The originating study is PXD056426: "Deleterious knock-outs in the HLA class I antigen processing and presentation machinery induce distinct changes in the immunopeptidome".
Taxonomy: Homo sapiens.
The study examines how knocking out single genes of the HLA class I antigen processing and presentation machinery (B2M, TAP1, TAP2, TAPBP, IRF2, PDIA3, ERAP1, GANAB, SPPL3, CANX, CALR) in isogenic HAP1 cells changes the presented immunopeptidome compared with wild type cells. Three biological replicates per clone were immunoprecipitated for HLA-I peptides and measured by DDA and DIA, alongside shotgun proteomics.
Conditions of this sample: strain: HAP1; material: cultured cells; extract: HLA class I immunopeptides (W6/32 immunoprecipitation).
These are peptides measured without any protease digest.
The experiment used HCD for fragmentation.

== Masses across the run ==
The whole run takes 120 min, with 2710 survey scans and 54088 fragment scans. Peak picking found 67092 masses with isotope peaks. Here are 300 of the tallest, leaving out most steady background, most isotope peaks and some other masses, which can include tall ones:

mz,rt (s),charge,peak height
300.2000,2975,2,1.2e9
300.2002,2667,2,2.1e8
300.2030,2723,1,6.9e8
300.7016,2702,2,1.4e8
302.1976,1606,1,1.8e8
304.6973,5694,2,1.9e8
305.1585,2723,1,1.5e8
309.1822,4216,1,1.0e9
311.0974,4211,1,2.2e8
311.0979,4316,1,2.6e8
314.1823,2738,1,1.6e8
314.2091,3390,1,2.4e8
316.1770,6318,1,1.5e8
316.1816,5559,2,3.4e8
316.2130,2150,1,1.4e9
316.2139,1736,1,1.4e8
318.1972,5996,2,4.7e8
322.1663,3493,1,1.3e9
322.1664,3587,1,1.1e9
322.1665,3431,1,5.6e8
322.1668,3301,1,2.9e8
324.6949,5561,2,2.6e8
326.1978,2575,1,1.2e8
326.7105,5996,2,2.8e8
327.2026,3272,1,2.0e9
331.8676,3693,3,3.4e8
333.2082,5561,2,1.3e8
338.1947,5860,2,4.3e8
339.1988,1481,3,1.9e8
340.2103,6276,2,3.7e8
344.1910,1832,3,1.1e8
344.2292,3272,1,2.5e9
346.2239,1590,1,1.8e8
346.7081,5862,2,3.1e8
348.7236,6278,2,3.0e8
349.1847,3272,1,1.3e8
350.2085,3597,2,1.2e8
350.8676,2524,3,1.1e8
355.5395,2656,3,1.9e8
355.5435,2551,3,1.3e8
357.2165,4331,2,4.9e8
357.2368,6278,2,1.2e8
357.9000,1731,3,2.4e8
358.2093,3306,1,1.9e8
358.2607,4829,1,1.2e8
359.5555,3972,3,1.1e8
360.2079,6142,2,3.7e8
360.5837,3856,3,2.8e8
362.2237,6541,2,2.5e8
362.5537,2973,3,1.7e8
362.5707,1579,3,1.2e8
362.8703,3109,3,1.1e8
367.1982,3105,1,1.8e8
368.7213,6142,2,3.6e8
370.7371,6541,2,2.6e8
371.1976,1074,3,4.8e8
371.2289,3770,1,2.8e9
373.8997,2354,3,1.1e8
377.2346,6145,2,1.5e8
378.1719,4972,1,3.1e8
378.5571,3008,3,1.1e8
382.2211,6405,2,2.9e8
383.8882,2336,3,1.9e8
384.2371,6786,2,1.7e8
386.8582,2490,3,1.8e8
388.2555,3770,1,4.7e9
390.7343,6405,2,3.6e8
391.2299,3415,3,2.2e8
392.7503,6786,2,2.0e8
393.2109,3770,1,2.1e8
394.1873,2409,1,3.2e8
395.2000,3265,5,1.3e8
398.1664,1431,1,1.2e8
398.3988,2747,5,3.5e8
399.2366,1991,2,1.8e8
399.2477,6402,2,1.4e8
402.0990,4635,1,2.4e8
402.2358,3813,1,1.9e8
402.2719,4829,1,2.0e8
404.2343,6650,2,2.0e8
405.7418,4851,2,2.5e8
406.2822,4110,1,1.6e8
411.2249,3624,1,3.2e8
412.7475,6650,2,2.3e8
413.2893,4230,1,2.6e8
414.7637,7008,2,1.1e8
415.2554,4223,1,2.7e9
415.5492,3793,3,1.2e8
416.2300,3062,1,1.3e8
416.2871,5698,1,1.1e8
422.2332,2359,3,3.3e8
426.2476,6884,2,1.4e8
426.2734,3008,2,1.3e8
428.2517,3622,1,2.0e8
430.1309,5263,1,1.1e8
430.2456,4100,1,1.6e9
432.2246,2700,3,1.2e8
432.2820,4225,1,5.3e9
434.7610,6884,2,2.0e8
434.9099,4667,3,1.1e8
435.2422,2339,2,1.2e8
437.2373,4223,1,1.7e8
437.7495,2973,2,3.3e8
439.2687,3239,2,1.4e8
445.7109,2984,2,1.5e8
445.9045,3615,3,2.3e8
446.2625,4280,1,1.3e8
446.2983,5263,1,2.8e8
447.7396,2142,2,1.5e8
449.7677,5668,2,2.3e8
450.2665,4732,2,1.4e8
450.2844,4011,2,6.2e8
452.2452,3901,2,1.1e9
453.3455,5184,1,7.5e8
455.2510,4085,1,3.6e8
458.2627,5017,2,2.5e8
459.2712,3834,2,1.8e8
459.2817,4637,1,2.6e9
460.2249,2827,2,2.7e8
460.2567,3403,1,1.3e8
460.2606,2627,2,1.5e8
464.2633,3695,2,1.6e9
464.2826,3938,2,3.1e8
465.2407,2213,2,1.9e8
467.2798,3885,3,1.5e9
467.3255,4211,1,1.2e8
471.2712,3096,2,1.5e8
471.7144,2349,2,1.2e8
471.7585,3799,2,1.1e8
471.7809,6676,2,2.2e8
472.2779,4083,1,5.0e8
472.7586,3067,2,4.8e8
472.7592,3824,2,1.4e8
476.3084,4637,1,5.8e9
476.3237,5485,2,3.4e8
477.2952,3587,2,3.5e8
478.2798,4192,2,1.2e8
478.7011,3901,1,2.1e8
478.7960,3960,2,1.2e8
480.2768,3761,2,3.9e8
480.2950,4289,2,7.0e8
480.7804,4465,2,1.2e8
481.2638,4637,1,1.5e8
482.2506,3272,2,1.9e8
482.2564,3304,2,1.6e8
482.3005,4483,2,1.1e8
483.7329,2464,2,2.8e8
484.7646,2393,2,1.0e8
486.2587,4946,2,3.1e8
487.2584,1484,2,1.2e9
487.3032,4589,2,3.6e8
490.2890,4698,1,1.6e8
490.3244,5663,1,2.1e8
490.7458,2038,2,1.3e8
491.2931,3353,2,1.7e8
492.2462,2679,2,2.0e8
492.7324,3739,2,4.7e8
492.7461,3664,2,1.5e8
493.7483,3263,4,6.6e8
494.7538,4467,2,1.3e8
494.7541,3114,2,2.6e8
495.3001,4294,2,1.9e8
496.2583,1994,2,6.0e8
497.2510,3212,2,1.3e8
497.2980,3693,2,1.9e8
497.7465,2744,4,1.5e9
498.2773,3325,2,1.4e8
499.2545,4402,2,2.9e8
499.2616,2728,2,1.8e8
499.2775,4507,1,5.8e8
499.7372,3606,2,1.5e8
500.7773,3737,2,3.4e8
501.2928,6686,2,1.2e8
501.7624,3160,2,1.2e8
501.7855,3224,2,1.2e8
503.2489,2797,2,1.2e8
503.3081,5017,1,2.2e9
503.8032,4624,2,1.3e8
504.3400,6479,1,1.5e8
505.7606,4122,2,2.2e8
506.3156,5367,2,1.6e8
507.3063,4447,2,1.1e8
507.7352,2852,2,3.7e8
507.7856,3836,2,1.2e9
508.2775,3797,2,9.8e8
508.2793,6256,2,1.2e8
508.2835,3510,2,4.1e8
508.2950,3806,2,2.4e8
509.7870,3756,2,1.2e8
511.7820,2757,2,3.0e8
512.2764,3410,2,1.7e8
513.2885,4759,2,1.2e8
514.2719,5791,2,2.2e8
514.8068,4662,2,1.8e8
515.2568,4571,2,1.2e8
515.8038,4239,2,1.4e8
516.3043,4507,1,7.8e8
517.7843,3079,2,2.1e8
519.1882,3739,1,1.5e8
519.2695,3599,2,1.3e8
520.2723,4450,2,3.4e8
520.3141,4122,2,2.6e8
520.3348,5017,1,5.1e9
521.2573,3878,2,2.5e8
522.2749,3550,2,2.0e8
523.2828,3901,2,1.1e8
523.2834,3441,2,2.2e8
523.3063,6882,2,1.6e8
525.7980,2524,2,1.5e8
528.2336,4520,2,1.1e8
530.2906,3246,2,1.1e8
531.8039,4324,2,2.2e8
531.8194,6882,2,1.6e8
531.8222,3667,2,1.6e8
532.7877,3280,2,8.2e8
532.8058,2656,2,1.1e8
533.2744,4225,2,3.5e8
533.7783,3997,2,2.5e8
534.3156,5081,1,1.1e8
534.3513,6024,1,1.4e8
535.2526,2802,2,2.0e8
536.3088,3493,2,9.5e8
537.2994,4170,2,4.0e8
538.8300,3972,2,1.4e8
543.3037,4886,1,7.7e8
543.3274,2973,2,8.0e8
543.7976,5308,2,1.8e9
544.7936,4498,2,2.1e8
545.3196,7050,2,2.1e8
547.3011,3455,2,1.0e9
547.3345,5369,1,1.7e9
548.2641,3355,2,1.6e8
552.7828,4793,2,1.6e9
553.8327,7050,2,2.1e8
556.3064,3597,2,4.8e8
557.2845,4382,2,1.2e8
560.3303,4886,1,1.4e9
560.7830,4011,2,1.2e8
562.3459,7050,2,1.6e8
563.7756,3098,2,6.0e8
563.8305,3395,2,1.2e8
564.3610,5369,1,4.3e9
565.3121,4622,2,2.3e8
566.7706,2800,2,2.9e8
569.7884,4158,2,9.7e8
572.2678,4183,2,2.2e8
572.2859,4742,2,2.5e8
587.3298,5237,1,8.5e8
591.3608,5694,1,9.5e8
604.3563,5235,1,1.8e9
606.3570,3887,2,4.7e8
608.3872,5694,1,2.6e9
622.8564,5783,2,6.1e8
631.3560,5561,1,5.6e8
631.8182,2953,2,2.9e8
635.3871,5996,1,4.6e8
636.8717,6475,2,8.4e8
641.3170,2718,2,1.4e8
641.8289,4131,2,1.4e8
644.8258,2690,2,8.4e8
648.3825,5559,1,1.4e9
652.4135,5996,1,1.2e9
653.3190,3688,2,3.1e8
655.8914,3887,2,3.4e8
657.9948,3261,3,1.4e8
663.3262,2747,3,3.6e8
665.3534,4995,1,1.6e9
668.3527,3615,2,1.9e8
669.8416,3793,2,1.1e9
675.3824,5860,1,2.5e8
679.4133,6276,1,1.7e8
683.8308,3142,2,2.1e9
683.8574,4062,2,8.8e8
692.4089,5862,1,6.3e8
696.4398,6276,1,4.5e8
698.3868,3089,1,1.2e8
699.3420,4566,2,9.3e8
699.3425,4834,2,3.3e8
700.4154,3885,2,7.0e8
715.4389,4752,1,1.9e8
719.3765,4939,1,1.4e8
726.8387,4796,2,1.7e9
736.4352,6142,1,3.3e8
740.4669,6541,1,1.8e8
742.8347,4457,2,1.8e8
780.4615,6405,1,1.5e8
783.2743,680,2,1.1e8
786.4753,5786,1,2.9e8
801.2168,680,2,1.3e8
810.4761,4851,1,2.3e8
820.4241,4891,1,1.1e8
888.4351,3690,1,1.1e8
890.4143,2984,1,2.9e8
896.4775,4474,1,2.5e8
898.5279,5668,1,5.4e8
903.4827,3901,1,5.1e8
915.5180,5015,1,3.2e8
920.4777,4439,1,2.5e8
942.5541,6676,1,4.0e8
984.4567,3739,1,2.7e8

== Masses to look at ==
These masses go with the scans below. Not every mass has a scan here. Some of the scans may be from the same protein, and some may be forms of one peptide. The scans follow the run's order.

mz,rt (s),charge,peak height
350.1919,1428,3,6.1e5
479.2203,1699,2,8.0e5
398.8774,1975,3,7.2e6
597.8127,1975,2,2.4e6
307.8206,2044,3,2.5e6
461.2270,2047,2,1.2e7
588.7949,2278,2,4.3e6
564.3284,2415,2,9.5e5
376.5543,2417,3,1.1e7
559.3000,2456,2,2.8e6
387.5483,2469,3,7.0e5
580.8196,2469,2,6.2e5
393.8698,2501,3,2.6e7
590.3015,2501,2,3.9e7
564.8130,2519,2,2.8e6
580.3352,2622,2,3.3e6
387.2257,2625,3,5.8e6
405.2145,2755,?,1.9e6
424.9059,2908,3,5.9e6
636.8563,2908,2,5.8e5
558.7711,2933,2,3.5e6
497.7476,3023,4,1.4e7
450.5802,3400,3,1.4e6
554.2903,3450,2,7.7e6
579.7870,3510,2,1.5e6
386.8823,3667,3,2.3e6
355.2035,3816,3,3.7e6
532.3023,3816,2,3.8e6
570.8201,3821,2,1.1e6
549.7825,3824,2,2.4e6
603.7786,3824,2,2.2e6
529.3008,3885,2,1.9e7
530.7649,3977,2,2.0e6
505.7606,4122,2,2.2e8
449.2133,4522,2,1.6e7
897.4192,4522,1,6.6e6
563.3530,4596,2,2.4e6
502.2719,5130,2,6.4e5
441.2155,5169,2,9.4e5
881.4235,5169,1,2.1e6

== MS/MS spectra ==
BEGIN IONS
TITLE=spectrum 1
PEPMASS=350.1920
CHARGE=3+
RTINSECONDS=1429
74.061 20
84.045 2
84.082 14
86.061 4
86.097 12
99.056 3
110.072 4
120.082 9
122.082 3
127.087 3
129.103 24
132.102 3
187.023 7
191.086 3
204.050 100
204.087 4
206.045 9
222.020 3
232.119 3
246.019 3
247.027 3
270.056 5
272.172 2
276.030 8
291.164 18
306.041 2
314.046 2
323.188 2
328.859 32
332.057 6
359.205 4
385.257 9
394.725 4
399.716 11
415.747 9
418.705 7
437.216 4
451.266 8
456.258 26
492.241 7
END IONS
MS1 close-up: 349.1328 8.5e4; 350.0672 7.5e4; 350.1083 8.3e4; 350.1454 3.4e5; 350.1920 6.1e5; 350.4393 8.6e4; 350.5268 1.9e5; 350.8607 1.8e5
Peak identities: 132.10 = y1 | 385.26 = y3 | 415.75 = y7^2+ | 451.27 = y8^2+ | 191.09 = a2 | 328.86 = p-CH4SO^3+ | 74.06 = imm. T | 86.10 = imm. L/I
Likeliest peptide: M[+15.9949]ATRTSPRL
Chance of being right: 90%
From: Centromere protein F (CENPF, P49454)

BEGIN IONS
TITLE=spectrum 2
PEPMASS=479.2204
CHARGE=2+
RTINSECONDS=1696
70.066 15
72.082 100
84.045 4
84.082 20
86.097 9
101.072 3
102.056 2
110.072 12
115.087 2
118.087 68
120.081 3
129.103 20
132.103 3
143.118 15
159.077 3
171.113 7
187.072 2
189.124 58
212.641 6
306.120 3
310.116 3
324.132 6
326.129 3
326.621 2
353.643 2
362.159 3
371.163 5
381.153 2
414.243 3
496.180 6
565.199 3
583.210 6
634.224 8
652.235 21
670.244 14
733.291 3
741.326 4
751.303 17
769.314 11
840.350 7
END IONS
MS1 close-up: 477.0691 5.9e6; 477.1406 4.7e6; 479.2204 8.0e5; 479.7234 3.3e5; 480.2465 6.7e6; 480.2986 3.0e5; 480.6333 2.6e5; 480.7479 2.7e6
Peak identities: 118.09 = y1 | 189.12 = y2 | 187.07 = b2 | 324.13 = b3 | 381.15 = b4 | 496.18 = b5 | 583.21 = b6 | 670.24 = b7 | 769.31 = b8 | 840.35 = b9 | 171.11 = y2-H2O | 306.12 = b3-H2O | 565.20 = b6-H2O | 652.24 = b7-H2O | 326.62 = b7-H2O^2+ | 751.30 = b8-H2O | 159.08 = a2 | 310.12 = int(HGD) | 72.08 = imm. V | 84.05 = imm. E-H2O | 102.06 = imm. E | 110.07 = imm. H
Likeliest peptide: GEHGDSSVAV
Chance of being right: 99%
From: L-lactate dehydrogenase B chain (LDHB, P07195)

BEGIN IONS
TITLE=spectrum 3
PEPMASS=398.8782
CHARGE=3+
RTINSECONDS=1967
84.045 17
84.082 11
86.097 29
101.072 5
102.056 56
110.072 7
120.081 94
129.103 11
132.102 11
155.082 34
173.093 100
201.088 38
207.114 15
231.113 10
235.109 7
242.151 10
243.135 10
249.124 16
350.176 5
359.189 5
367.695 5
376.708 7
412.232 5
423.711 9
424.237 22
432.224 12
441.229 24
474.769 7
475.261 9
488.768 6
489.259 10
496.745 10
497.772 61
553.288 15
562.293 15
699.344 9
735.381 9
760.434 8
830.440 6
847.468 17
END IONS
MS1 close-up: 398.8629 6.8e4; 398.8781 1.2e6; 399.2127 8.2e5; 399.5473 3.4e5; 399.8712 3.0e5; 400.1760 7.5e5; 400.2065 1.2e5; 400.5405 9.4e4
Peak identities: 132.10 = y1 | 760.43 = y6 | 847.47 = y7 | 424.24 = y7^2+ | 497.77 = y8^2+ | 562.29 = y9^2+ | 201.09 = b2 | 242.15 = y2-H2O | 243.14 = y2-NH3 | 830.44 = y7-NH3 | 488.77 = y8-H2O^2+ | 489.26 = y8-NH3^2+ | 553.29 = y9-H2O^2+ | 173.09 = a2 | 207.11 = int(FS-CO) | 235.11 = int(FS) | 84.05 = imm. E-H2O | 84.08 = imm. K-NH3 | 86.10 = imm. L/I | 101.07 = imm. Q | 102.06 = imm. E | 120.08 = imm. F
Likeliest peptide: AEFSSRKEQL
Chance of being right: 99%
From: Vacuolar protein sorting-associated protein 52 homolog (VPS52, Q8N1B4)

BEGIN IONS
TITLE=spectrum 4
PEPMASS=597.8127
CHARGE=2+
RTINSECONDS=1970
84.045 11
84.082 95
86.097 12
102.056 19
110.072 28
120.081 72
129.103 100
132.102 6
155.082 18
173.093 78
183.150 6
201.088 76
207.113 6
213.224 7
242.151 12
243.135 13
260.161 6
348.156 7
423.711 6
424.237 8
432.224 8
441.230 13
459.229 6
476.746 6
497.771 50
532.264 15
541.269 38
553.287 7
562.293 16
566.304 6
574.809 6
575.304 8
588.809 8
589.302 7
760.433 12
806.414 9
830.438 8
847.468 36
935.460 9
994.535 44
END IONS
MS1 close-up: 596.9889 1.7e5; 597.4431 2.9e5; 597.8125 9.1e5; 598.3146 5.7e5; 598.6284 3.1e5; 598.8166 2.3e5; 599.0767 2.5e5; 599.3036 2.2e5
The same neutral mass as scan 3, in a different charge state and at about the same time. The peaks in common include that scan's b2, y1, y6, y7, y7^2+, y8^2+ and y9^2+.
Peak identities: 132.10 = y1 | 260.16 = y2 | 760.43 = y6 | 847.47 = y7 | 424.24 = y7^2+ | 994.54 = y8 | 497.77 = y8^2+ | 562.29 = y9^2+ | 201.09 = b2 | 348.16 = b3 | 806.41 = b7 | 935.46 = b8 | 532.26 = b9^2+ | 242.15 = y2-H2O | 243.14 = y2-NH3 | 830.44 = y7-NH3 | 553.29 = y9-H2O^2+ | 459.23 = b8-H2O^2+ | 173.09 = a2 | 588.81 = p-H2O^2+ | 589.30 = p-NH3^2+ | 84.05 = imm. E-H2O | 84.08 = imm. K-NH3 | 86.10 = imm. L/I | 102.06 = imm. E | 120.08 = imm. F
Likeliest peptide: AEFSSRKEQL
Chance of being right: 99%
From: Vacuolar protein sorting-associated protein 52 homolog (VPS52, Q8N1B4)

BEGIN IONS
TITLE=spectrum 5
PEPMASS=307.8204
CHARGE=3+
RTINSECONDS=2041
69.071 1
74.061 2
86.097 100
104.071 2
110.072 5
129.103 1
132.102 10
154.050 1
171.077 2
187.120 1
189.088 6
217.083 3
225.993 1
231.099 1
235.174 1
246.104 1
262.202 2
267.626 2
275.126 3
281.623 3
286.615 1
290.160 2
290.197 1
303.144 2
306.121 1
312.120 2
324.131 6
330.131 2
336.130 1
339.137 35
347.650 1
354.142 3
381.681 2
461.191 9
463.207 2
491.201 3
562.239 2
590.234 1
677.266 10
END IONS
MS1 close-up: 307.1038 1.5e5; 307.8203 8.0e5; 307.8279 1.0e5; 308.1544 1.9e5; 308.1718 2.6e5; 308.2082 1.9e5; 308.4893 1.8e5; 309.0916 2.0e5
Peak identities: 132.10 = y1 | 217.08 = b2 | 354.14 = b3 | 491.20 = b4 | 246.10 = b4^2+ | 562.24 = b5 | 281.62 = b5^2+ | 677.27 = b6 | 339.14 = b6^2+ | 336.13 = b3-H2O | 330.13 = b6-H2O^2+ | 189.09 = a2 | 463.21 = a4 | 275.13 = int(HH) | 324.13 = int(HAD) | 461.19 = int(HHAD) | 86.10 = imm. L/I | 110.07 = imm. H
Likeliest peptide: SEHHADLL
Chance of being right: 99%
From: Centromere protein F (CENPF, P49454)

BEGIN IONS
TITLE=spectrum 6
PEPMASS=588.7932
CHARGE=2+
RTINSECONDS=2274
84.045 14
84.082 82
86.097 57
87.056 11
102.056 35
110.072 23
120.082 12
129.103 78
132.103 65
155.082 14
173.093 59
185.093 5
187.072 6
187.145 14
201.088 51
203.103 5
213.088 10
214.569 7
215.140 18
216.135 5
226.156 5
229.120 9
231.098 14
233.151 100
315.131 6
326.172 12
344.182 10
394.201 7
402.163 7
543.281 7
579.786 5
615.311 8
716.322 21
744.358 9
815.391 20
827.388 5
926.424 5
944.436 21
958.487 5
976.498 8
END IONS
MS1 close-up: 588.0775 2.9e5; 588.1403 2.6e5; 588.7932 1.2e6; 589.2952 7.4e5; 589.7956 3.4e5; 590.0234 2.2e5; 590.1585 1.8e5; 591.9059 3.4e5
Peak identities: 132.10 = y1 | 233.15 = y2 | 976.50 = y9 | 201.09 = b2 | 315.13 = b3 | 402.16 = b4 | 716.32 = b7 | 815.39 = b8 | 944.44 = b9 | 215.14 = y2-H2O | 344.18 = y3-H2O | 958.49 = y9-H2O | 926.42 = b9-H2O | 173.09 = a2 | 579.79 = p-H2O^2+ | 187.07 = int(GE) | 203.10 = int(ET-CO) | 213.09 = int(ET-H2O) | 216.14 = int(SK) | 229.12 = int(EV) | 231.10 = int(ET) | 84.05 = imm. E-H2O | 84.08 = imm. K-NH3 | 86.10 = imm. L/I | 87.06 = imm. N | 102.06 = imm. E
Likeliest peptide: AENSKGEVETL
Chance of being right: 99%
From: Centromere protein F (CENPF, P49454)

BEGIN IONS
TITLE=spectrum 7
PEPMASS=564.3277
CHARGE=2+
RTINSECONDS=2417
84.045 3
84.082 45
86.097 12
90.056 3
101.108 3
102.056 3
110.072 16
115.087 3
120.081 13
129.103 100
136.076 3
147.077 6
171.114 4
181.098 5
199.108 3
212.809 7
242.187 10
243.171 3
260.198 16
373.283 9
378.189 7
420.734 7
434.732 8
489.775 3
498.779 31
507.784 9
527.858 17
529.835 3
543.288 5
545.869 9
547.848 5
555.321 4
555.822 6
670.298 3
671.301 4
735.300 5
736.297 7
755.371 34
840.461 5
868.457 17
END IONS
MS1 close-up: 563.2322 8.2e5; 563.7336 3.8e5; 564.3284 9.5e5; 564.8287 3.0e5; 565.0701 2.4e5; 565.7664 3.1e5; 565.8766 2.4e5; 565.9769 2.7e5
Peak identities: 260.20 = y2 | 373.28 = y3 | 543.29 = b4 | 755.37 = b6 | 378.19 = b6^2+ | 868.46 = b7 | 434.73 = b7^2+ | 498.78 = b8^2+ | 242.19 = y2-H2O | 243.17 = y2-NH3 | 489.78 = b8-H2O^2+ | 840.46 = a7 | 555.32 = p-H2O^2+ | 84.05 = imm. E-H2O | 84.08 = imm. K-NH3 | 86.10 = imm. L/I | 101.11 = imm. K | 102.06 = imm. E | 555.82 = p-H2O^2+ isotope
Likeliest peptide: REKEPDLKL
Chance of being right: 99%
From: Calcineurin-binding protein cabin-1 (CABIN1, Q9Y6J0)

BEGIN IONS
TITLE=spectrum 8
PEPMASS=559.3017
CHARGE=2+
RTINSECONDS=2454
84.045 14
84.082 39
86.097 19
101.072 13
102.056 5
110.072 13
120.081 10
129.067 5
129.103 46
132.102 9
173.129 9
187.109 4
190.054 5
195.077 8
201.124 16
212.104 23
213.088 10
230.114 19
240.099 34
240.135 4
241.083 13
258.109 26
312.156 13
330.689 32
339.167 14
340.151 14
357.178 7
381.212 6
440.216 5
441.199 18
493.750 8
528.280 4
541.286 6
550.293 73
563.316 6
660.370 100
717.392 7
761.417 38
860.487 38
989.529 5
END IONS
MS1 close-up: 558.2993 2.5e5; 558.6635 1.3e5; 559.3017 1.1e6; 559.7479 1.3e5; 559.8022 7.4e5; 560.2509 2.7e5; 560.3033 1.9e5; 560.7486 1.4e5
Peak identities: 132.10 = y1 | 563.32 = y5 | 660.37 = y6 | 330.69 = y6^2+ | 761.42 = y7 | 381.21 = y7^2+ | 860.49 = y8 | 989.53 = y9 | 258.11 = b2 | 357.18 = b3 | 493.75 = b9^2+ | 240.10 = b2-H2O | 241.08 = b2-NH3 | 339.17 = b3-H2O | 340.15 = b3-NH3 | 440.22 = b4-H2O | 441.20 = b4-NH3 | 101.07 = a1 | 230.11 = a2 | 550.29 = p-H2O^2+ | 173.13 = int(VT-CO) | 201.12 = int(VT) | 84.05 = imm. E-H2O | 86.10 = imm. L/I | 102.06 = imm. E
Likeliest peptide: QEVTPSRSTL
Chance of being right: 99%
From: Centromere protein F (CENPF, P49454)

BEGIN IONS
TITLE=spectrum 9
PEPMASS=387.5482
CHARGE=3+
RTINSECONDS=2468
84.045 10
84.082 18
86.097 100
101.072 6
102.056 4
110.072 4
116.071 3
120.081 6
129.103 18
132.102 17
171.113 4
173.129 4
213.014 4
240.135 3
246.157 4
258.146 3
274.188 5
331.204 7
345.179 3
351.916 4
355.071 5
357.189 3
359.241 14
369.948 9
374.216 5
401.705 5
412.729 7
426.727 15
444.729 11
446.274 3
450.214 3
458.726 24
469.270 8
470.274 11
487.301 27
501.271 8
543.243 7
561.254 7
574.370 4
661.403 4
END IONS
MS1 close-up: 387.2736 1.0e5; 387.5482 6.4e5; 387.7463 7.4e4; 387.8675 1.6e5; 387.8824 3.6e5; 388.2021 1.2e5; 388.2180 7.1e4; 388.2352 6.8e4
Peak identities: 132.10 = y1 | 359.24 = y3 | 487.30 = y4 | 258.15 = b2 | 345.18 = b3 | 561.25 = b5 | 401.71 = b7^2+ | 470.27 = y4-NH3 | 240.14 = b2-H2O | 543.24 = b5-H2O | 84.05 = imm. E-H2O | 84.08 = imm. K-NH3 | 86.10 = imm. L/I | 101.07 = imm. Q | 102.06 = imm. E
Likeliest peptide: KESESLQARL
Chance of being right: 99%
From: Centromere protein F (CENPF, P49454)

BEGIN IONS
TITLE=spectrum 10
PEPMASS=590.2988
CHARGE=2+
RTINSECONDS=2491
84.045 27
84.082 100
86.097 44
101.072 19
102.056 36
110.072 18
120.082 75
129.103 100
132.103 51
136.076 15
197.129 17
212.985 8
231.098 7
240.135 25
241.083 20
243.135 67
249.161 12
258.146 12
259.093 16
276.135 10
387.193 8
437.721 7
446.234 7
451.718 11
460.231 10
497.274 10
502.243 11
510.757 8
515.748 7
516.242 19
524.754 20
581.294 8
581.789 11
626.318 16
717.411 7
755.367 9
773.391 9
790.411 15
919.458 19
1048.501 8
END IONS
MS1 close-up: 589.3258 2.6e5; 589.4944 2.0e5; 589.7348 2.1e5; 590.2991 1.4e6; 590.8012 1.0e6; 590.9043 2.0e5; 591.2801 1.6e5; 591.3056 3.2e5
Peak identities: 132.10 = y1 | 258.15 = b2 | 790.41 = b6 | 919.46 = b7 | 460.23 = b7^2+ | 1048.50 = b8 | 524.75 = b8^2+ | 243.14 = y2-H2O | 240.14 = b2-H2O | 497.27 = b4-H2O | 773.39 = b6-NH3 | 387.19 = b6-NH3^2+ | 451.72 = b7-NH3^2+ | 515.75 = b8-H2O^2+ | 516.24 = b8-NH3^2+ | 581.29 = p-H2O^2+ | 581.79 = p-NH3^2+ | 231.10 = int(EE-CO) | 241.08 = int(EE-H2O) | 259.09 = int(EE) | 276.14 = int(FQ) | 84.05 = imm. E-H2O | 84.08 = imm. K-NH3 | 86.10 = imm. L/I | 101.07 = imm. Q | 102.06 = imm. E | 120.08 = imm. F
Likeliest peptide: KEKEFQEEL
Chance of being right: 90%
From: Centromere protein F (CENPF, P49454)

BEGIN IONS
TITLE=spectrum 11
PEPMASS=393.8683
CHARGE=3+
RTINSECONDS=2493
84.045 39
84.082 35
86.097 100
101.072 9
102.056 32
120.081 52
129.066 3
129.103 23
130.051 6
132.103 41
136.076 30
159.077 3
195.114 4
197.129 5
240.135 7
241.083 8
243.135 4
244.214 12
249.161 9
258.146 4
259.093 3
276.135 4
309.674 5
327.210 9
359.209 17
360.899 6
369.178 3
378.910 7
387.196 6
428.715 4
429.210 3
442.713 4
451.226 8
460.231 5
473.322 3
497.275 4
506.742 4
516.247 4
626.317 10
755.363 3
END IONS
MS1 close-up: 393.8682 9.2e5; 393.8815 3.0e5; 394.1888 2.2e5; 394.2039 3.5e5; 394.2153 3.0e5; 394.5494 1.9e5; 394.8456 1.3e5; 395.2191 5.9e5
Same neutral mass as scan 10, in a different charge state and at about the same time. The peaks in common include that scan's b2, b7^2+ and y1.
Peak identities: 132.10 = y1 | 258.15 = b2 | 460.23 = b7^2+ | 243.14 = y2-H2O | 240.14 = b2-H2O | 497.28 = b4-H2O | 387.20 = b6-NH3^2+ | 451.23 = b7-H2O^2+ | 516.25 = b8-NH3^2+ | 241.08 = int(EE-H2O) | 259.09 = int(EE) | 276.14 = int(FQ) | 84.05 = imm. E-H2O | 84.08 = imm. K-NH3 | 86.10 = imm. L/I | 101.07 = imm. Q | 102.06 = imm. E | 120.08 = imm. F
Likeliest peptide: KEKEFQEEL
Chance of being right: 90%
From: Centromere protein F (CENPF, P49454)

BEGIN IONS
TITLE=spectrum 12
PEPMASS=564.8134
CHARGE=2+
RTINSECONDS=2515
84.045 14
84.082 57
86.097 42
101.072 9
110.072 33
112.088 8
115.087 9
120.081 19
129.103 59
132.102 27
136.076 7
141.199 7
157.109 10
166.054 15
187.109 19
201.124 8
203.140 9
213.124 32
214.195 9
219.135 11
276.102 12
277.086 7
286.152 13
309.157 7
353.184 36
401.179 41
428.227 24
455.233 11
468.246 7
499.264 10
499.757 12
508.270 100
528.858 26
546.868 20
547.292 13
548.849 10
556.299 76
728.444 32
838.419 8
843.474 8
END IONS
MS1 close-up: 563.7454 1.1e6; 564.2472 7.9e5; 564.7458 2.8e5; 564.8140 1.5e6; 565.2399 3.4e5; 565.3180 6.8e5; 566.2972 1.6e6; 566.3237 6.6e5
Peak identities: 728.44 = y8 | 843.47 = y9 | 286.15 = b2 | 401.18 = b3 | 556.30 = p-NH3^2+ | 84.05 = imm. E-H2O | 86.10 = imm. L/I | 112.09 = imm. R-NH3
Likeliest peptide: REDAARAIAGV
Chance of being right: 50%
Runners-up: REDNRRVAL - 10%
More than one sequence is compatible with the scan.
From: Eukaryotic translation initiation factor 3 subunit G (EIF3G, O75821), if the peptide is right

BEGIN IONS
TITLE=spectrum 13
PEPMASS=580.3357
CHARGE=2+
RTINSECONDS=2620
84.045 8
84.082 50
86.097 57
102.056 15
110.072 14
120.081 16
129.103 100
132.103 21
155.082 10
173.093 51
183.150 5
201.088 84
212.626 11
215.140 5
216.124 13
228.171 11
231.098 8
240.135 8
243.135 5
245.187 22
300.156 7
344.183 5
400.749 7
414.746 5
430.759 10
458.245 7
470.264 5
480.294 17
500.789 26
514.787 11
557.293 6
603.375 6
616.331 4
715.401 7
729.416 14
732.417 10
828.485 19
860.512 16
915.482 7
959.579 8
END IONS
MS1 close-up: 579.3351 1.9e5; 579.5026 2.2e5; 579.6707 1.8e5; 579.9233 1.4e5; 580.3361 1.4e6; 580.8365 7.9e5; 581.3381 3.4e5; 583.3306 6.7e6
Peak identities: 132.10 = y1 | 245.19 = y2 | 603.38 = y5 | 732.42 = y6 | 860.51 = y7 | 430.76 = y7^2+ | 959.58 = y8 | 480.29 = y8^2+ | 201.09 = b2 | 300.16 = b3 | 557.29 = b5 | 915.48 = b8 | 458.25 = b8^2+ | 514.79 = b9^2+ | 173.09 = a2 | 215.14 = int(EL-CO) | 228.17 = int(VK) | 231.10 = int(TE) | 243.14 = int(EL) | 344.18 = int(TEL) | 84.05 = imm. E-H2O | 84.08 = imm. K-NH3 | 86.10 = imm. L/I | 102.06 = imm. E
Likeliest peptide: AEVKEKTELL
Chance of being right: 99%
From: Centromere protein F (CENPF, P49454)

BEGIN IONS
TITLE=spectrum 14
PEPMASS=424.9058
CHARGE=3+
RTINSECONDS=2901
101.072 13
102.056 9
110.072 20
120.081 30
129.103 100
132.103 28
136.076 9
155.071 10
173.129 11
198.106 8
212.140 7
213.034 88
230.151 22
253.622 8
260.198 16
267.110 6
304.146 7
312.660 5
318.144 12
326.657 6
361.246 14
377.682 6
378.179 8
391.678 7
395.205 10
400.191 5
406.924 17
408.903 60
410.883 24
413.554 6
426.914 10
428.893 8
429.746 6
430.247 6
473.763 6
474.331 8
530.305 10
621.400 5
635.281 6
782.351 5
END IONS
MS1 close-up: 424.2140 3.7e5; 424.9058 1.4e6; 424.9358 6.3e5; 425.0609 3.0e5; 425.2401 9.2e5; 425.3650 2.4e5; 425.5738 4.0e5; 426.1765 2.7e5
Peak identities: 132.10 = y1 | 260.20 = y2 | 361.25 = y3 | 474.33 = y4 | 621.40 = y5 | 395.21 = b3 | 198.11 = b3^2+ | 326.66 = b5^2+ | 400.19 = b6^2+ | 378.18 = b3-NH3 | 253.62 = b4-NH3^2+ | 635.28 = b5-NH3 | 318.14 = b5-NH3^2+ | 782.35 = b6-NH3 | 391.68 = b6-NH3^2+ | 230.15 = a2 | 101.07 = imm. Q | 102.06 = imm. E | 110.07 = imm. H | 120.08 = imm. F
Likeliest peptide: KEHQEFLTKL
Chance of being right: 99%
From: Centromere protein F (CENPF, P49454)

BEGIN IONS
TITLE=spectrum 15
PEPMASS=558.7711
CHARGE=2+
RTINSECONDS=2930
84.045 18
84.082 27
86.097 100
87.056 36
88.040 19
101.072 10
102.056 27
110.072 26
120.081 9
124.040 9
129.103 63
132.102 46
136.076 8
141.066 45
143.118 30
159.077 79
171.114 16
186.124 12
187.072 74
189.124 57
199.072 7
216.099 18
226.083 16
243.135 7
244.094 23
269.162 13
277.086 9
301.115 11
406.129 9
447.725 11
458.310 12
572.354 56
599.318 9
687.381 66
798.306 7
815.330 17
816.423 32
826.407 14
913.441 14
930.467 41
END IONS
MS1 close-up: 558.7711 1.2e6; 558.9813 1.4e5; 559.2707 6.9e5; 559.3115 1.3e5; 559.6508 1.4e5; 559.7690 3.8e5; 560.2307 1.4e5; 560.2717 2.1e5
Peak identities: 132.10 = y1 | 189.12 = y2 | 458.31 = y4 | 572.35 = y5 | 687.38 = y6 | 816.42 = y7 | 930.47 = y8 | 187.07 = b2 | 301.12 = b3 | 815.33 = b7 | 171.11 = y2-H2O | 913.44 = y8-NH3 | 798.31 = b7-NH3 | 159.08 = a2 | 216.10 = int(EN-CO) | 226.08 = int(EN-H2O) | 244.09 = int(EN) | 84.05 = imm. E-H2O | 86.10 = imm. L/I | 87.06 = imm. N | 88.04 = imm. D | 102.06 = imm. E
Likeliest peptide: GENEDNRIGL
Chance of being right: 99%
From: Mucolipin-2 (MCOLN2, Q8IZK6)

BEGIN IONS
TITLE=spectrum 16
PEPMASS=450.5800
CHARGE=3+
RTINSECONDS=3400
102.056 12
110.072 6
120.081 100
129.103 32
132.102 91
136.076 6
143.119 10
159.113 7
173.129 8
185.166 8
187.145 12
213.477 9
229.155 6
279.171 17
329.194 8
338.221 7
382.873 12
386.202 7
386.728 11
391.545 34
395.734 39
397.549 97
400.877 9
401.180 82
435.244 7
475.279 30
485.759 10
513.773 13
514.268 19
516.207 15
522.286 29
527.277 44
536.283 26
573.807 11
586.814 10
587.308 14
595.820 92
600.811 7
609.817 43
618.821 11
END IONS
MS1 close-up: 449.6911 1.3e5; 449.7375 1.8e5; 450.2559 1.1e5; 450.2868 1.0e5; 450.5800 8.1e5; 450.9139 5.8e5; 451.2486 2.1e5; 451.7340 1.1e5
Peak identities: 132.10 = y1 | 279.17 = y2 | 475.28 = y8^2+ | 401.18 = b3 | 516.21 = b4 | 485.76 = b8^2+ | 536.28 = b9^2+ | 609.82 = b10^2+ | 527.28 = b9-H2O^2+ | 600.81 = b10-H2O^2+ | 102.06 = imm. E | 120.08 = imm. F
Likeliest peptide: REDDRKLGTFL
Chance of being right: 99%
From: RNA-binding protein 48 (RBM48, Q5RL73)

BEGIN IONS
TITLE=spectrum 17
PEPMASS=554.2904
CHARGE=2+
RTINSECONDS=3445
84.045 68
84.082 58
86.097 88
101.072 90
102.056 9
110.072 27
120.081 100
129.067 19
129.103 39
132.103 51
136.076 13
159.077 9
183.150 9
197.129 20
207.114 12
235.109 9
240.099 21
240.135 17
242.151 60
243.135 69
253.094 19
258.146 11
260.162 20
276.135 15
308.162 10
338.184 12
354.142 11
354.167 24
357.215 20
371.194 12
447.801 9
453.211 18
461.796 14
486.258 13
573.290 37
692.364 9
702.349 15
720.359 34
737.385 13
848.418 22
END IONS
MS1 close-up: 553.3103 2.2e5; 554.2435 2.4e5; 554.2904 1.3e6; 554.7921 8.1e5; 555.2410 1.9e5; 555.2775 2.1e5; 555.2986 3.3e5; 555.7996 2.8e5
Peak identities: 132.10 = y1 | 260.16 = y2 | 258.15 = b2 | 357.22 = b3 | 486.26 = b4 | 573.29 = b5 | 720.36 = b6 | 848.42 = b7 | 242.15 = y2-H2O | 243.14 = y2-NH3 | 371.19 = y3-NH3 | 240.14 = b2-H2O | 702.35 = b6-H2O | 692.36 = a6 | 207.11 = int(SF-CO) | 235.11 = int(SF) | 276.14 = int(FQ) | 84.05 = imm. E-H2O | 84.08 = imm. K-NH3 | 86.10 = imm. L/I | 101.07 = imm. Q | 102.06 = imm. E | 120.08 = imm. F
Likeliest peptide: KEVESFQQL
Chance of being right: 99%
From: Vacuolar protein sorting-associated protein 52 homolog (VPS52, Q8N1B4)

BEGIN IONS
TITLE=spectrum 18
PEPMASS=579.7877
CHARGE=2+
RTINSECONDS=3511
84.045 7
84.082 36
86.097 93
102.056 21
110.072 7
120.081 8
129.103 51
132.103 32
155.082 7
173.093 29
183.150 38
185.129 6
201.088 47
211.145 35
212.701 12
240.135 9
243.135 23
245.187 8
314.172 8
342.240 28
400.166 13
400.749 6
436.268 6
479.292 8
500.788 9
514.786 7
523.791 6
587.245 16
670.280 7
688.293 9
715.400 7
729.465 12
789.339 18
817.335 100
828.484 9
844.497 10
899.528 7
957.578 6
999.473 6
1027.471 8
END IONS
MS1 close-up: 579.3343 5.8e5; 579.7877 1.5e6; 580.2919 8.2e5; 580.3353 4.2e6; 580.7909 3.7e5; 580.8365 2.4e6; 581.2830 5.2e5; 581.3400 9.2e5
Peak identities: 132.10 = y1 | 245.19 = y2 | 342.24 = y3 | 587.25 = b5 | 688.29 = b6 | 817.34 = b7 | 1027.47 = b9 | 670.28 = b6-H2O | 400.17 = b7-H2O^2+ | 789.34 = a7 | 999.47 = a9 | 183.15 = int(PL-CO) | 211.15 = int(PL) | 84.05 = imm. E-H2O | 86.10 = imm. L/I | 102.06 = imm. E
Likeliest peptide: REEGDTEPLL
Chance of being right: 99%
From: Capping protein-inhibiting regulator of actin dynamics (CRACD, Q6ZU35)

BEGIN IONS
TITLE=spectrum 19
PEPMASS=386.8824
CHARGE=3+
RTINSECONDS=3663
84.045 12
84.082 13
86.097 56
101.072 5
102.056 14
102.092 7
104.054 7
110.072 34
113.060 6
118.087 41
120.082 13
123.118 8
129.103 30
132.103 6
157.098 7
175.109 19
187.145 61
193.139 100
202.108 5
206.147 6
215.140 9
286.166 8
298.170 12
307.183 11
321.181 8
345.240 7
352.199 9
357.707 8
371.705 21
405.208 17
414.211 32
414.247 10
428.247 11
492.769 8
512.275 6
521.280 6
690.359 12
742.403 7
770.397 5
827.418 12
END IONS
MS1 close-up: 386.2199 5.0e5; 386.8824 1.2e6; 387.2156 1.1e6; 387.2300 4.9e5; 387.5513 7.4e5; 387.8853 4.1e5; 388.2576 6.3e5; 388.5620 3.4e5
Peak identities: 118.09 = y1 | 175.11 = y2 | 215.14 = b2 | 352.20 = b3 | 298.17 = b5^2+ | 742.40 = b6 | 371.71 = b6^2+ | 428.25 = b7^2+ | 492.77 = b8^2+ | 521.28 = b9^2+ | 157.10 = y2-H2O | 512.28 = b9-H2O^2+ | 187.15 = a2 | 84.05 = imm. E-H2O | 86.10 = imm. L/I | 102.06 = imm. E | 110.07 = imm. H | 120.08 = imm. F
Likeliest peptide: TLHSRFLEGV
Chance of being right: 99%
From: Putative ribosomal protein uL10-like (RPLP0P6, Q8NHW5) (or a close relative)

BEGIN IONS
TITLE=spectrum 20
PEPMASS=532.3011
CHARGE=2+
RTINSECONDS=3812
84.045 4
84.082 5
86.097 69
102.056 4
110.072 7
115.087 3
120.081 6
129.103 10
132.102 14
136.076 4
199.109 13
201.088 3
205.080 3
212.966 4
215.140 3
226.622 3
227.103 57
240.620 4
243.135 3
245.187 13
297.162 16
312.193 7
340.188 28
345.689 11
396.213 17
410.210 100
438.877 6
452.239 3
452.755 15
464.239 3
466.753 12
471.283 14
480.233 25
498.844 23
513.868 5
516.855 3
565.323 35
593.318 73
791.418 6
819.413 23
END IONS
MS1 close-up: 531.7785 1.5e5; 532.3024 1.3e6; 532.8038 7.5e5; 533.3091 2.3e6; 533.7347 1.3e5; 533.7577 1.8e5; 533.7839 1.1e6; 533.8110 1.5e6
Peak identities: 132.10 = y1 | 245.19 = y2 | 471.28 = y4 | 480.23 = b4 | 240.62 = b4^2+ | 593.32 = b5 | 297.16 = b5^2+ | 345.69 = b6^2+ | 819.41 = b7 | 410.21 = b7^2+ | 466.75 = b8^2+ | 452.24 = a4 | 565.32 = a5 | 791.42 = a7 | 199.11 = int(PE-CO) | 215.14 = int(EI-CO) | 227.10 = int(PE) | 243.14 = int(EI) | 340.19 = int(LPE) | 84.05 = imm. E-H2O | 86.10 = imm. L/I | 102.06 = imm. E | 110.07 = imm. H
Likeliest peptide: REGHLPEIL
Chance of being right: 99%
From: Cystine/glutamate transporter (SLC7A11, Q9UPY5)

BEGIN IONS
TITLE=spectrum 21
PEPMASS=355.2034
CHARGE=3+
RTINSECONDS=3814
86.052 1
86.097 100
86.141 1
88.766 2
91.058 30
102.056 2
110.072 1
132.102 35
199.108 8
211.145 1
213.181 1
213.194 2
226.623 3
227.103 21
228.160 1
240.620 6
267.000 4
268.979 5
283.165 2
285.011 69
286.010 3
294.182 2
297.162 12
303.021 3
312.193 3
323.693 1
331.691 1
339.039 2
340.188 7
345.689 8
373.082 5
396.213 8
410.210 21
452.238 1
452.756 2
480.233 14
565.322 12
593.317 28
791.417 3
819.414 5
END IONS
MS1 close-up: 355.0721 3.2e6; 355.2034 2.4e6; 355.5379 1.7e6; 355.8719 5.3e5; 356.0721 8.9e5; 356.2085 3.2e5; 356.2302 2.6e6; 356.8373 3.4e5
The same neutral mass as scan 20, in a different charge state and at about the same time. Shared peaks include scan 20's b4, b4^2+, b5, b5^2+, b6^2+, b7, b7^2+ and y1.
Peak identities: 132.10 = y1 | 480.23 = b4 | 240.62 = b4^2+ | 593.32 = b5 | 297.16 = b5^2+ | 345.69 = b6^2+ | 819.41 = b7 | 410.21 = b7^2+ | 452.24 = a4 | 565.32 = a5 | 791.42 = a7 | 199.11 = int(PE-CO) | 211.15 = int(LP) | 227.10 = int(PE) | 340.19 = int(LPE) | 86.10 = imm. L/I | 102.06 = imm. E | 110.07 = imm. H
Likeliest peptide: REGHLPEIL
Chance of being right: 99%
From: Cystine/glutamate transporter (SLC7A11, Q9UPY5)

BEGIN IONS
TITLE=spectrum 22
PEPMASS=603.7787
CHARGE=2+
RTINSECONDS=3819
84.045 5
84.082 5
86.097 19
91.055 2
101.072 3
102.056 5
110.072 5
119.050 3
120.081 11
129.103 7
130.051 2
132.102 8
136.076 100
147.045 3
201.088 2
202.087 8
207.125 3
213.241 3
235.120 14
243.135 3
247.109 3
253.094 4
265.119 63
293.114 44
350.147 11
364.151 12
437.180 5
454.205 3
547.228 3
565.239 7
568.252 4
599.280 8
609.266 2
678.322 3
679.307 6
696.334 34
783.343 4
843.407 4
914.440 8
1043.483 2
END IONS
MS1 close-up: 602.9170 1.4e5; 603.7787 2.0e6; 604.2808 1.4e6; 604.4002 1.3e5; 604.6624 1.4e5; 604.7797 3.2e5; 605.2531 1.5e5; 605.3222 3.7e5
Peak identities: 132.10 = y1 | 599.28 = y5 | 696.33 = y6 | 843.41 = y7 | 914.44 = y8 | 1043.48 = y9 | 293.11 = b2 | 364.15 = b3 | 243.14 = y2-NH3 | 678.32 = y6-H2O | 679.31 = y6-NH3 | 265.12 = a2 | 201.09 = int(EA) | 207.13 = int(PH-CO) | 235.12 = int(PH) | 253.09 = int(HD) | 350.15 = int(PHD) | 437.18 = int(PHDS) | 565.24 = int(PHDSQ) | 84.05 = imm. E-H2O | 86.10 = imm. L/I | 101.07 = imm. Q | 102.06 = imm. E | 110.07 = imm. H | 120.08 = imm. F | 136.08 = imm. Y
Likeliest peptide: YEAFPHDSQL
Chance of being right: 99%
From: Cleavage and polyadenylation specificity factor subunit 1 (CPSF1, Q10570)

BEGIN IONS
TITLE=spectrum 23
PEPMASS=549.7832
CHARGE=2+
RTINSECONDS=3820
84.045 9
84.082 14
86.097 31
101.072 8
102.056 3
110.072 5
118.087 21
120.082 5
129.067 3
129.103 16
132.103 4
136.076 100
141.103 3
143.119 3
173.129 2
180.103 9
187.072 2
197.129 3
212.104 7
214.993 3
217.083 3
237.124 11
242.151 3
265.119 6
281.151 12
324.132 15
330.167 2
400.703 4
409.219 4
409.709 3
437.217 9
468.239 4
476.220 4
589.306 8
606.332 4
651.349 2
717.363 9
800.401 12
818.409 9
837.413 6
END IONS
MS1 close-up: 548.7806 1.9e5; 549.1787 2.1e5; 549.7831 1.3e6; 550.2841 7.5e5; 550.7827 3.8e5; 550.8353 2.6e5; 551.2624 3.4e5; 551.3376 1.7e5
Peak identities: 118.09 = y1 | 281.15 = y2 | 476.22 = b4 | 589.31 = b5 | 717.36 = b6 | 818.41 = b7 | 409.71 = b7^2+ | 800.40 = b7-H2O | 400.70 = b7-H2O^2+ | 217.08 = int(SE) | 237.12 = int(TY-CO) | 242.15 = int(LQ) | 265.12 = int(TY) | 330.17 = int(SEL) | 84.05 = imm. E-H2O | 84.08 = imm. K-NH3 | 86.10 = imm. L/I | 101.07 = imm. Q | 102.06 = imm. E | 136.08 = imm. Y
Likeliest peptide: KMSELQTYV
Chance of being right: 99%
From: Centromere protein F (CENPF, P49454)

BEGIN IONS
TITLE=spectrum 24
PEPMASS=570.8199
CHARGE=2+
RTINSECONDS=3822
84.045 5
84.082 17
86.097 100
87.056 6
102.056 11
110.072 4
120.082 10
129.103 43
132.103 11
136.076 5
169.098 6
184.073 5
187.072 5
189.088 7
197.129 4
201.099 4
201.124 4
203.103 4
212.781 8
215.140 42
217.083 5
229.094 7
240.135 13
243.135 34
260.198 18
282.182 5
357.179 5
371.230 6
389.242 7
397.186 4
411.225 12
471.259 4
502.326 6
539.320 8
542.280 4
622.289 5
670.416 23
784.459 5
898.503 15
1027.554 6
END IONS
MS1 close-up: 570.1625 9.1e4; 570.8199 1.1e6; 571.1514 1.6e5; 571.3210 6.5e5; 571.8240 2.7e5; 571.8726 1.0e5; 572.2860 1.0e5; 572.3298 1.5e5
Peak identities: 132.10 = y1 | 260.20 = y2 | 389.24 = y3 | 502.33 = y4 | 670.42 = y6 | 784.46 = y7 | 898.50 = y8 | 1027.55 = y9 | 243.14 = b2 | 357.18 = b3 | 371.23 = y3-H2O | 622.29 = b6-NH3 | 215.14 = a2 | 169.10 = int(PA) | 201.10 = int(NN-CO) | 229.09 = int(NN) | 282.18 = int(PAL) | 397.19 = int(NNPA) | 411.23 = int(PALE) | 539.32 = int(PALEK) | 84.05 = imm. E-H2O | 84.08 = imm. K-NH3 | 86.10 = imm. L/I | 87.06 = imm. N | 102.06 = imm. E
Likeliest peptide: LENNPALEKL
Chance of being right: 99%
From: Putative ribosomal protein uL10-like (RPLP0P6, Q8NHW5) (or a close relative)

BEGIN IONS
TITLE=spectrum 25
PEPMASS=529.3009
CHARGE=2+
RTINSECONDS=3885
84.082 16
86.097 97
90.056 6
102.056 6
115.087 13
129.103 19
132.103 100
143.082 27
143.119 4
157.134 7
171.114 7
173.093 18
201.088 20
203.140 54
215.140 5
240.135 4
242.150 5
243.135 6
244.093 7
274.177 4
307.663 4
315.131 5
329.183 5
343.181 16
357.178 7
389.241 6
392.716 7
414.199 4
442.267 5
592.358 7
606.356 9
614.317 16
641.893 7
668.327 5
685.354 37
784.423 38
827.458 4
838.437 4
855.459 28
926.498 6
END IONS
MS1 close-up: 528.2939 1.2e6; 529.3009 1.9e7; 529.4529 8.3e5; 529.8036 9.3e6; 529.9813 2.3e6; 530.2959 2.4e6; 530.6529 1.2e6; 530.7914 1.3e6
Peak identities: 132.10 = y1 | 203.14 = y2 | 274.18 = y3 | 614.32 = b5 | 307.66 = b5^2+ | 685.35 = b6 | 343.18 = b6^2+ | 784.42 = b7 | 392.72 = b7^2+ | 855.46 = b8 | 926.50 = b9 | 240.14 = b2-H2O | 668.33 = b6-NH3 | 838.44 = b8-NH3 | 115.09 = int(AA-CO) | 143.08 = int(AA) | 143.12 = int(AV-CO) | 171.11 = int(AV) | 173.09 = int(EA-CO) | 201.09 = int(EA) | 215.14 = int(EL-CO) | 242.15 = int(AVA) | 243.14 = int(EL) | 244.09 = int(NE) | 315.13 = int(NEA) | 357.18 = int(ELN) | 414.20 = int(NEAV) | 84.08 = imm. K-NH3 | 86.10 = imm. L/I | 102.06 = imm. E
Likeliest peptide: KELNEAVAAL
Chance of being right: 99%
From: Centromere protein F (CENPF, P49454)

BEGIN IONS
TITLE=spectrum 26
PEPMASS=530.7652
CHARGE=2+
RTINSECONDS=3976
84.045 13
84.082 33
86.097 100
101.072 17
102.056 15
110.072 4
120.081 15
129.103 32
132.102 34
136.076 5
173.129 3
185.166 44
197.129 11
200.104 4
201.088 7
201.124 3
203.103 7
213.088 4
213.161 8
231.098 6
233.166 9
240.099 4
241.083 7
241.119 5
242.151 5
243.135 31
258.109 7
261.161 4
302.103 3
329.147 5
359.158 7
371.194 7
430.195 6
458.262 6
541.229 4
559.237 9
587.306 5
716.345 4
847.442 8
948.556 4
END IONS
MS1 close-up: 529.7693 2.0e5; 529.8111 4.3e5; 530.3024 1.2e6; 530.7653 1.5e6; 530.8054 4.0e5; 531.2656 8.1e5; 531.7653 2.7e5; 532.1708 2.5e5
Peak identities: 132.10 = y1 | 231.10 = b2 | 359.16 = b3 | 430.20 = b4 | 559.24 = b5 | 243.14 = y2-H2O | 371.19 = y3-H2O | 213.09 = b2-H2O | 541.23 = b5-H2O | 203.10 = a2 | 200.10 = int(QA) | 201.09 = int(AE) | 240.10 = int(EQ-H2O) | 242.15 = int(IQ) | 258.11 = int(EQ) | 329.15 = int(EQA) | 84.05 = imm. E-H2O | 86.10 = imm. L/I | 101.07 = imm. Q | 102.06 = imm. E
Likeliest peptide: TEQAEIQEL
Chance of being right: 99%
From: Centromere protein F (CENPF, P49454)

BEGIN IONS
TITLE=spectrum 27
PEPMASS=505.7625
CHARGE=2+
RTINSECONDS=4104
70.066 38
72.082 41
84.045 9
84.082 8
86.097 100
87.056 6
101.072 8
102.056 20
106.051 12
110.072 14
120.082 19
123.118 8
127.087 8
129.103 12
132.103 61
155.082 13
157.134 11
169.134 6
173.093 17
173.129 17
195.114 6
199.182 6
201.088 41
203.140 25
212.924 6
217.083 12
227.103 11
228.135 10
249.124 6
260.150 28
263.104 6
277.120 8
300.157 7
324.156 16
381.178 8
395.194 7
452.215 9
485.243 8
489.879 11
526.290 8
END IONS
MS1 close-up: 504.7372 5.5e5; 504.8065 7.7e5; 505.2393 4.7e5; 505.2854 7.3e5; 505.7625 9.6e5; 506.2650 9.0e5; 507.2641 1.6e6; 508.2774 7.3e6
Peak identities: 132.10 = y1 | 203.14 = y2 | 526.29 = y5 | 201.09 = b2 | 300.16 = b3 | 485.24 = b5 | 173.09 = a2 | 127.09 = int(GP-CO) | 155.08 = int(GP) | 195.11 = int(PP) | 227.10 = int(PE) | 228.14 = int(VQ) | 324.16 = int(PPE) | 381.18 = int(GPPE) | 395.19 = int(PPEA) | 70.07 = imm. P | 72.08 = imm. V | 84.05 = imm. E-H2O | 86.10 = imm. L/I | 101.07 = imm. Q | 102.06 = imm. E
Likeliest peptide: AEVQGPPEAL
Chance of being right: 98%
From: Capping protein-inhibiting regulator of actin dynamics (CRACD, Q6ZU35)

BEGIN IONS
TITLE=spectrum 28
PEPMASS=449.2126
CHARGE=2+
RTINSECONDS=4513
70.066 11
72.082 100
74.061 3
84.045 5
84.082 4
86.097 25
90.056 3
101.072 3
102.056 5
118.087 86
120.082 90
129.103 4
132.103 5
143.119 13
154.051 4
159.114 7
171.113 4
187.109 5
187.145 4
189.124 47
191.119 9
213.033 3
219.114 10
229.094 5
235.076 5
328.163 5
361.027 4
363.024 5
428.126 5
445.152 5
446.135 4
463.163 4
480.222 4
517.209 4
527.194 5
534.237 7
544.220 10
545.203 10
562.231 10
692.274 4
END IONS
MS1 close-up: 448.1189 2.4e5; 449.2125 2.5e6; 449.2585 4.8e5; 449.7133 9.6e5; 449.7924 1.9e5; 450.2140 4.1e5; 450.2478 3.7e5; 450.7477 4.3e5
Peak identities: 118.09 = y1 | 189.12 = y2 | 235.08 = b2 | 463.16 = b5 | 562.23 = b6 | 171.11 = y2-H2O | 445.15 = b5-H2O | 446.14 = b5-NH3 | 544.22 = b6-H2O | 545.20 = b6-NH3 | 692.27 = b7-NH3 | 534.24 = a6 | 191.12 = int(FA-CO) | 219.11 = int(FA) | 229.09 = int(NGG) | 328.16 = int(NGGV) | 72.08 = imm. V | 120.08 = imm. F
Likeliest peptide: SM[+15.9949]NGGVFAV
Chance of being right: 99%
From: Cystine/glutamate transporter (SLC7A11, Q9UPY5)

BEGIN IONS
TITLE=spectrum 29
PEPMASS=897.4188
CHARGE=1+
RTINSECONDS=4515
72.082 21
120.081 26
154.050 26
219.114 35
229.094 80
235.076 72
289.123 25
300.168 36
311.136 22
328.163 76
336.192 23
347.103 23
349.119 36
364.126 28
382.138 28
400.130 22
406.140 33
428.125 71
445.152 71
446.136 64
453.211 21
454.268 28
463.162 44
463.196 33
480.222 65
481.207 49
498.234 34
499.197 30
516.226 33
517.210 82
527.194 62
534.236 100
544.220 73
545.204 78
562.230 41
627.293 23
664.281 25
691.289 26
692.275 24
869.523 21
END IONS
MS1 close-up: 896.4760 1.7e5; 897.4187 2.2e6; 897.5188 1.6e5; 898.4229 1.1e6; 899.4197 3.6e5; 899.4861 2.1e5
The same neutral mass as scan 28, at another charge and at about the same time. Recurring here: scan 28's b2, b5 and b6.
Peak identities: 336.19 = y3 | 235.08 = b2 | 349.12 = b3 | 406.14 = b4 | 463.16 = b5 | 562.23 = b6 | 445.15 = b5-H2O | 446.14 = b5-NH3 | 498.23 = b6-CH4SO | 544.22 = b6-H2O | 545.20 = b6-NH3 | 691.29 = b7-H2O | 692.28 = b7-NH3 | 534.24 = a6 | 229.09 = int(NGG) | 328.16 = int(NGGV) | 72.08 = imm. V | 120.08 = imm. F
Likeliest peptide: SM[+15.9949]NGGVFAV
Chance of being right: 99%
From: Cystine/glutamate transporter (SLC7A11, Q9UPY5)

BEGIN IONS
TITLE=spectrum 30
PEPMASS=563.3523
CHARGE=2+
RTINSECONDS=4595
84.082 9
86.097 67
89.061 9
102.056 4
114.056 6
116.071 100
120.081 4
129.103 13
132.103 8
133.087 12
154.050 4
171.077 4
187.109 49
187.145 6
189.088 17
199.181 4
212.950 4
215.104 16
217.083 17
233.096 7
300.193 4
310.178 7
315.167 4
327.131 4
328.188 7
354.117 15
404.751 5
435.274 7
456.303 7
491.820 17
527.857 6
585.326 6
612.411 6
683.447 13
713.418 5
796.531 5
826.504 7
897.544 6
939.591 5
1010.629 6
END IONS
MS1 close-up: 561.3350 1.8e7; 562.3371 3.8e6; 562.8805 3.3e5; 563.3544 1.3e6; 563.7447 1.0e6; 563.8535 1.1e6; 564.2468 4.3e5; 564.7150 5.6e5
Peak identities: 116.07 = y1 | 187.11 = y2 | 300.19 = y3 | 456.30 = y8^2+ | 114.06 = b1 | 215.10 = b2 | 328.19 = b3 | 585.33 = b5 | 713.42 = b6 | 826.50 = b7 | 939.59 = b8 | 1010.63 = b9 | 310.18 = b3-H2O | 404.75 = b7-H2O^2+ | 84.08 = imm. K-NH3 | 86.10 = imm. L/I | 102.06 = imm. E
Likeliest peptide: [+42.0106]-ATLKEKLIAP
Chance of being right: 99%
From: L-lactate dehydrogenase B chain (LDHB, P07195)

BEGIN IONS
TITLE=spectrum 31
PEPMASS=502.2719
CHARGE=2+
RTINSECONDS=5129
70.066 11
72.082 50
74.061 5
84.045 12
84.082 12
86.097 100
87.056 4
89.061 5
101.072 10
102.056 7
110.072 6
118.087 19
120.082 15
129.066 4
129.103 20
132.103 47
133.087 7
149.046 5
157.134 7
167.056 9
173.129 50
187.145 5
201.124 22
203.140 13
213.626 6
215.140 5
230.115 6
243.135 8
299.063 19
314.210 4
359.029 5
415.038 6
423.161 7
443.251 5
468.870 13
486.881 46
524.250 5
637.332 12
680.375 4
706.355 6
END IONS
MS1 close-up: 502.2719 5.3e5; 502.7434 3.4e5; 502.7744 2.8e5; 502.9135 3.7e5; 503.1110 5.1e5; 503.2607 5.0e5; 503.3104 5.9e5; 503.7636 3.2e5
Peak identities: 132.10 = y1 | 203.14 = y2 | 201.12 = b2 | 314.21 = b3 | 443.25 = b4 | 173.13 = a2 | 215.14 = int(LE-CO) | 230.12 = int(TQ) | 243.14 = int(LE) | 74.06 = imm. T | 84.05 = imm. E-H2O | 86.10 = imm. L/I | 101.07 = imm. Q | 102.06 = imm. E
Likeliest peptide: SLLEETQAI
Chance of being right: 99%
From: Centrosomal protein of 85 kDa (CEP85, Q6P2H3)

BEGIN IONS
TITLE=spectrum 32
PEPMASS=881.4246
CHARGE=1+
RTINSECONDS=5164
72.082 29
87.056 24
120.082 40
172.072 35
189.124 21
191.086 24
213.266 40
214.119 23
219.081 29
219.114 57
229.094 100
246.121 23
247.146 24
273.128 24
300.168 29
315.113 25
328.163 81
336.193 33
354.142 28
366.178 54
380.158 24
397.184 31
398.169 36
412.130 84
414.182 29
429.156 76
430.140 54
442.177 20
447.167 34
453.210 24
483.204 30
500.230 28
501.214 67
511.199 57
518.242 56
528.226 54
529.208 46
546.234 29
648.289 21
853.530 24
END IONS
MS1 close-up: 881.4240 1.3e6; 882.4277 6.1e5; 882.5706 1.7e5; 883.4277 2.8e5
Against scan 28, this peptide measures about 15.99 Da lighter. Recurring here: that scan's y2. Shifted by that mass: scan 28's b2 to 219.08, b5 to 447.17, b6 to 546.23.
Peak identities: 189.12 = y2 | 336.19 = y3 | 219.08 = b2 | 447.17 = b5 | 546.23 = b6 | 429.16 = b5-H2O | 430.14 = b5-NH3 | 528.23 = b6-H2O | 529.21 = b6-NH3 | 191.09 = a2 | 518.24 = a6 | 214.12 = int(GGV) | 229.09 = int(NGG) | 328.16 = int(NGGV) | 72.08 = imm. V | 87.06 = imm. N | 120.08 = imm. F
Likeliest peptide: SMNGGVFAV
Chance of being right: 99%
From: Cystine/glutamate transporter (SLC7A11, Q9UPY5)

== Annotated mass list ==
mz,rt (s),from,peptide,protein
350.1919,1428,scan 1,M[+15.9949]ATRTSPRL,CENPF
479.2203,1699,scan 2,GEHGDSSVAV,LDHB
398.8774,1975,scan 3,AEFSSRKEQL,VPS52
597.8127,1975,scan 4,AEFSSRKEQL,VPS52
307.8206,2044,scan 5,SEHHADLL,CENPF
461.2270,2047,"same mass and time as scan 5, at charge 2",SEHHADLL,CENPF
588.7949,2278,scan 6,AENSKGEVETL,CENPF
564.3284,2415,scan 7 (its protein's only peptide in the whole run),REKEPDLKL,CABIN1 (rests on one peptide)
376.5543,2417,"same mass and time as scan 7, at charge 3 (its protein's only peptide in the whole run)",REKEPDLKL,CABIN1 (rests on one peptide)
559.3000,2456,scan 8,QEVTPSRSTL,CENPF
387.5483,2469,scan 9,KESESLQARL,CENPF
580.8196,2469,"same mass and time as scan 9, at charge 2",KESESLQARL,CENPF
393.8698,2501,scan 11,KEKEFQEEL,CENPF
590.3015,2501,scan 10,KEKEFQEEL,CENPF
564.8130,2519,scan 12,REDAARAIAGV (uncertain),"EIF3G, if the peptide is right"
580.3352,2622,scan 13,AEVKEKTELL,CENPF
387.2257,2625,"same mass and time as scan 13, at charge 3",AEVKEKTELL,CENPF
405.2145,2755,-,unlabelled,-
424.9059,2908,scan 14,KEHQEFLTKL,CENPF
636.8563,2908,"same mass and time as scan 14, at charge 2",KEHQEFLTKL,CENPF
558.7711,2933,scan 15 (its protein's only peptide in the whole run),GENEDNRIGL,MCOLN2 (rests on one peptide)
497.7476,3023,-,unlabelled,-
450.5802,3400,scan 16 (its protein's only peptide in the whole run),REDDRKLGTFL,RBM48 (rests on one peptide)
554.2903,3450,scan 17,KEVESFQQL,VPS52
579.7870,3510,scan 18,REEGDTEPLL,CRACD
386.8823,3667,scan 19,TLHSRFLEGV,RPLP0P6 (or a close relative)
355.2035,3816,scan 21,REGHLPEIL,SLC7A11
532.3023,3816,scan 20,REGHLPEIL,SLC7A11
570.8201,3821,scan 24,LENNPALEKL,RPLP0P6 (or a close relative)
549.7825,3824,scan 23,KMSELQTYV,CENPF
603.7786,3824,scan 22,YEAFPHDSQL,CPSF1
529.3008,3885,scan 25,KELNEAVAAL,CENPF
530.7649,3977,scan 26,TEQAEIQEL,CENPF
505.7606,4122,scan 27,AEVQGPPEAL,CRACD
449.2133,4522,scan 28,SM[+15.9949]NGGVFAV,SLC7A11
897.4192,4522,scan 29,SM[+15.9949]NGGVFAV,SLC7A11
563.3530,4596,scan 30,[+42.0106]-ATLKEKLIAP,LDHB
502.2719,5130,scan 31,SLLEETQAI,CEP85
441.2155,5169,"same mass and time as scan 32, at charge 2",SMNGGVFAV,SLC7A11
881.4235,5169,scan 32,SMNGGVFAV,SLC7A11

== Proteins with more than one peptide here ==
- Scans 1, 5, 6, 8, 9, 10, 11, 13, 14, 23, 25 and 26: 11 peptides of Centromere protein F (CENPF, P49454). These scans cover residues 250-259, 392-400, 922-930, 1080-1089, 1431-1439, 2007-2016, 2070-2079, 2266-2275, 2327-2334, 2359-2369 and 3007-3015 of its 3114 residues.
- Scans 2 and 30: 2 peptides of L-lactate dehydrogenase B chain (LDHB, P07195). These scans cover residues 2-11 and 192-201 of its 334 residues.
- Scans 3, 4 and 17: 2 peptides of Vacuolar protein sorting-associated protein 52 homolog (VPS52, Q8N1B4). These scans cover residues 552-561 and 584-592 of its 723 residues.
- Scans 18 and 27: 2 peptides of Capping protein-inhibiting regulator of actin dynamics (CRACD, Q6ZU35). These scans cover residues 377-386 and 483-492 of its 1233 residues.
- Scans 19 and 24: 2 peptides of Putative ribosomal protein uL10-like (RPLP0P6, Q8NHW5). These scans cover residues 69-78 and 210-219 of its 317 residues. Each could also come from a close relative.
- Scans 20, 21, 28, 29 and 32: 2 peptides of Cystine/glutamate transporter (SLC7A11, Q9UPY5). These scans cover residues 330-338 and 347-355 of its 501 residues.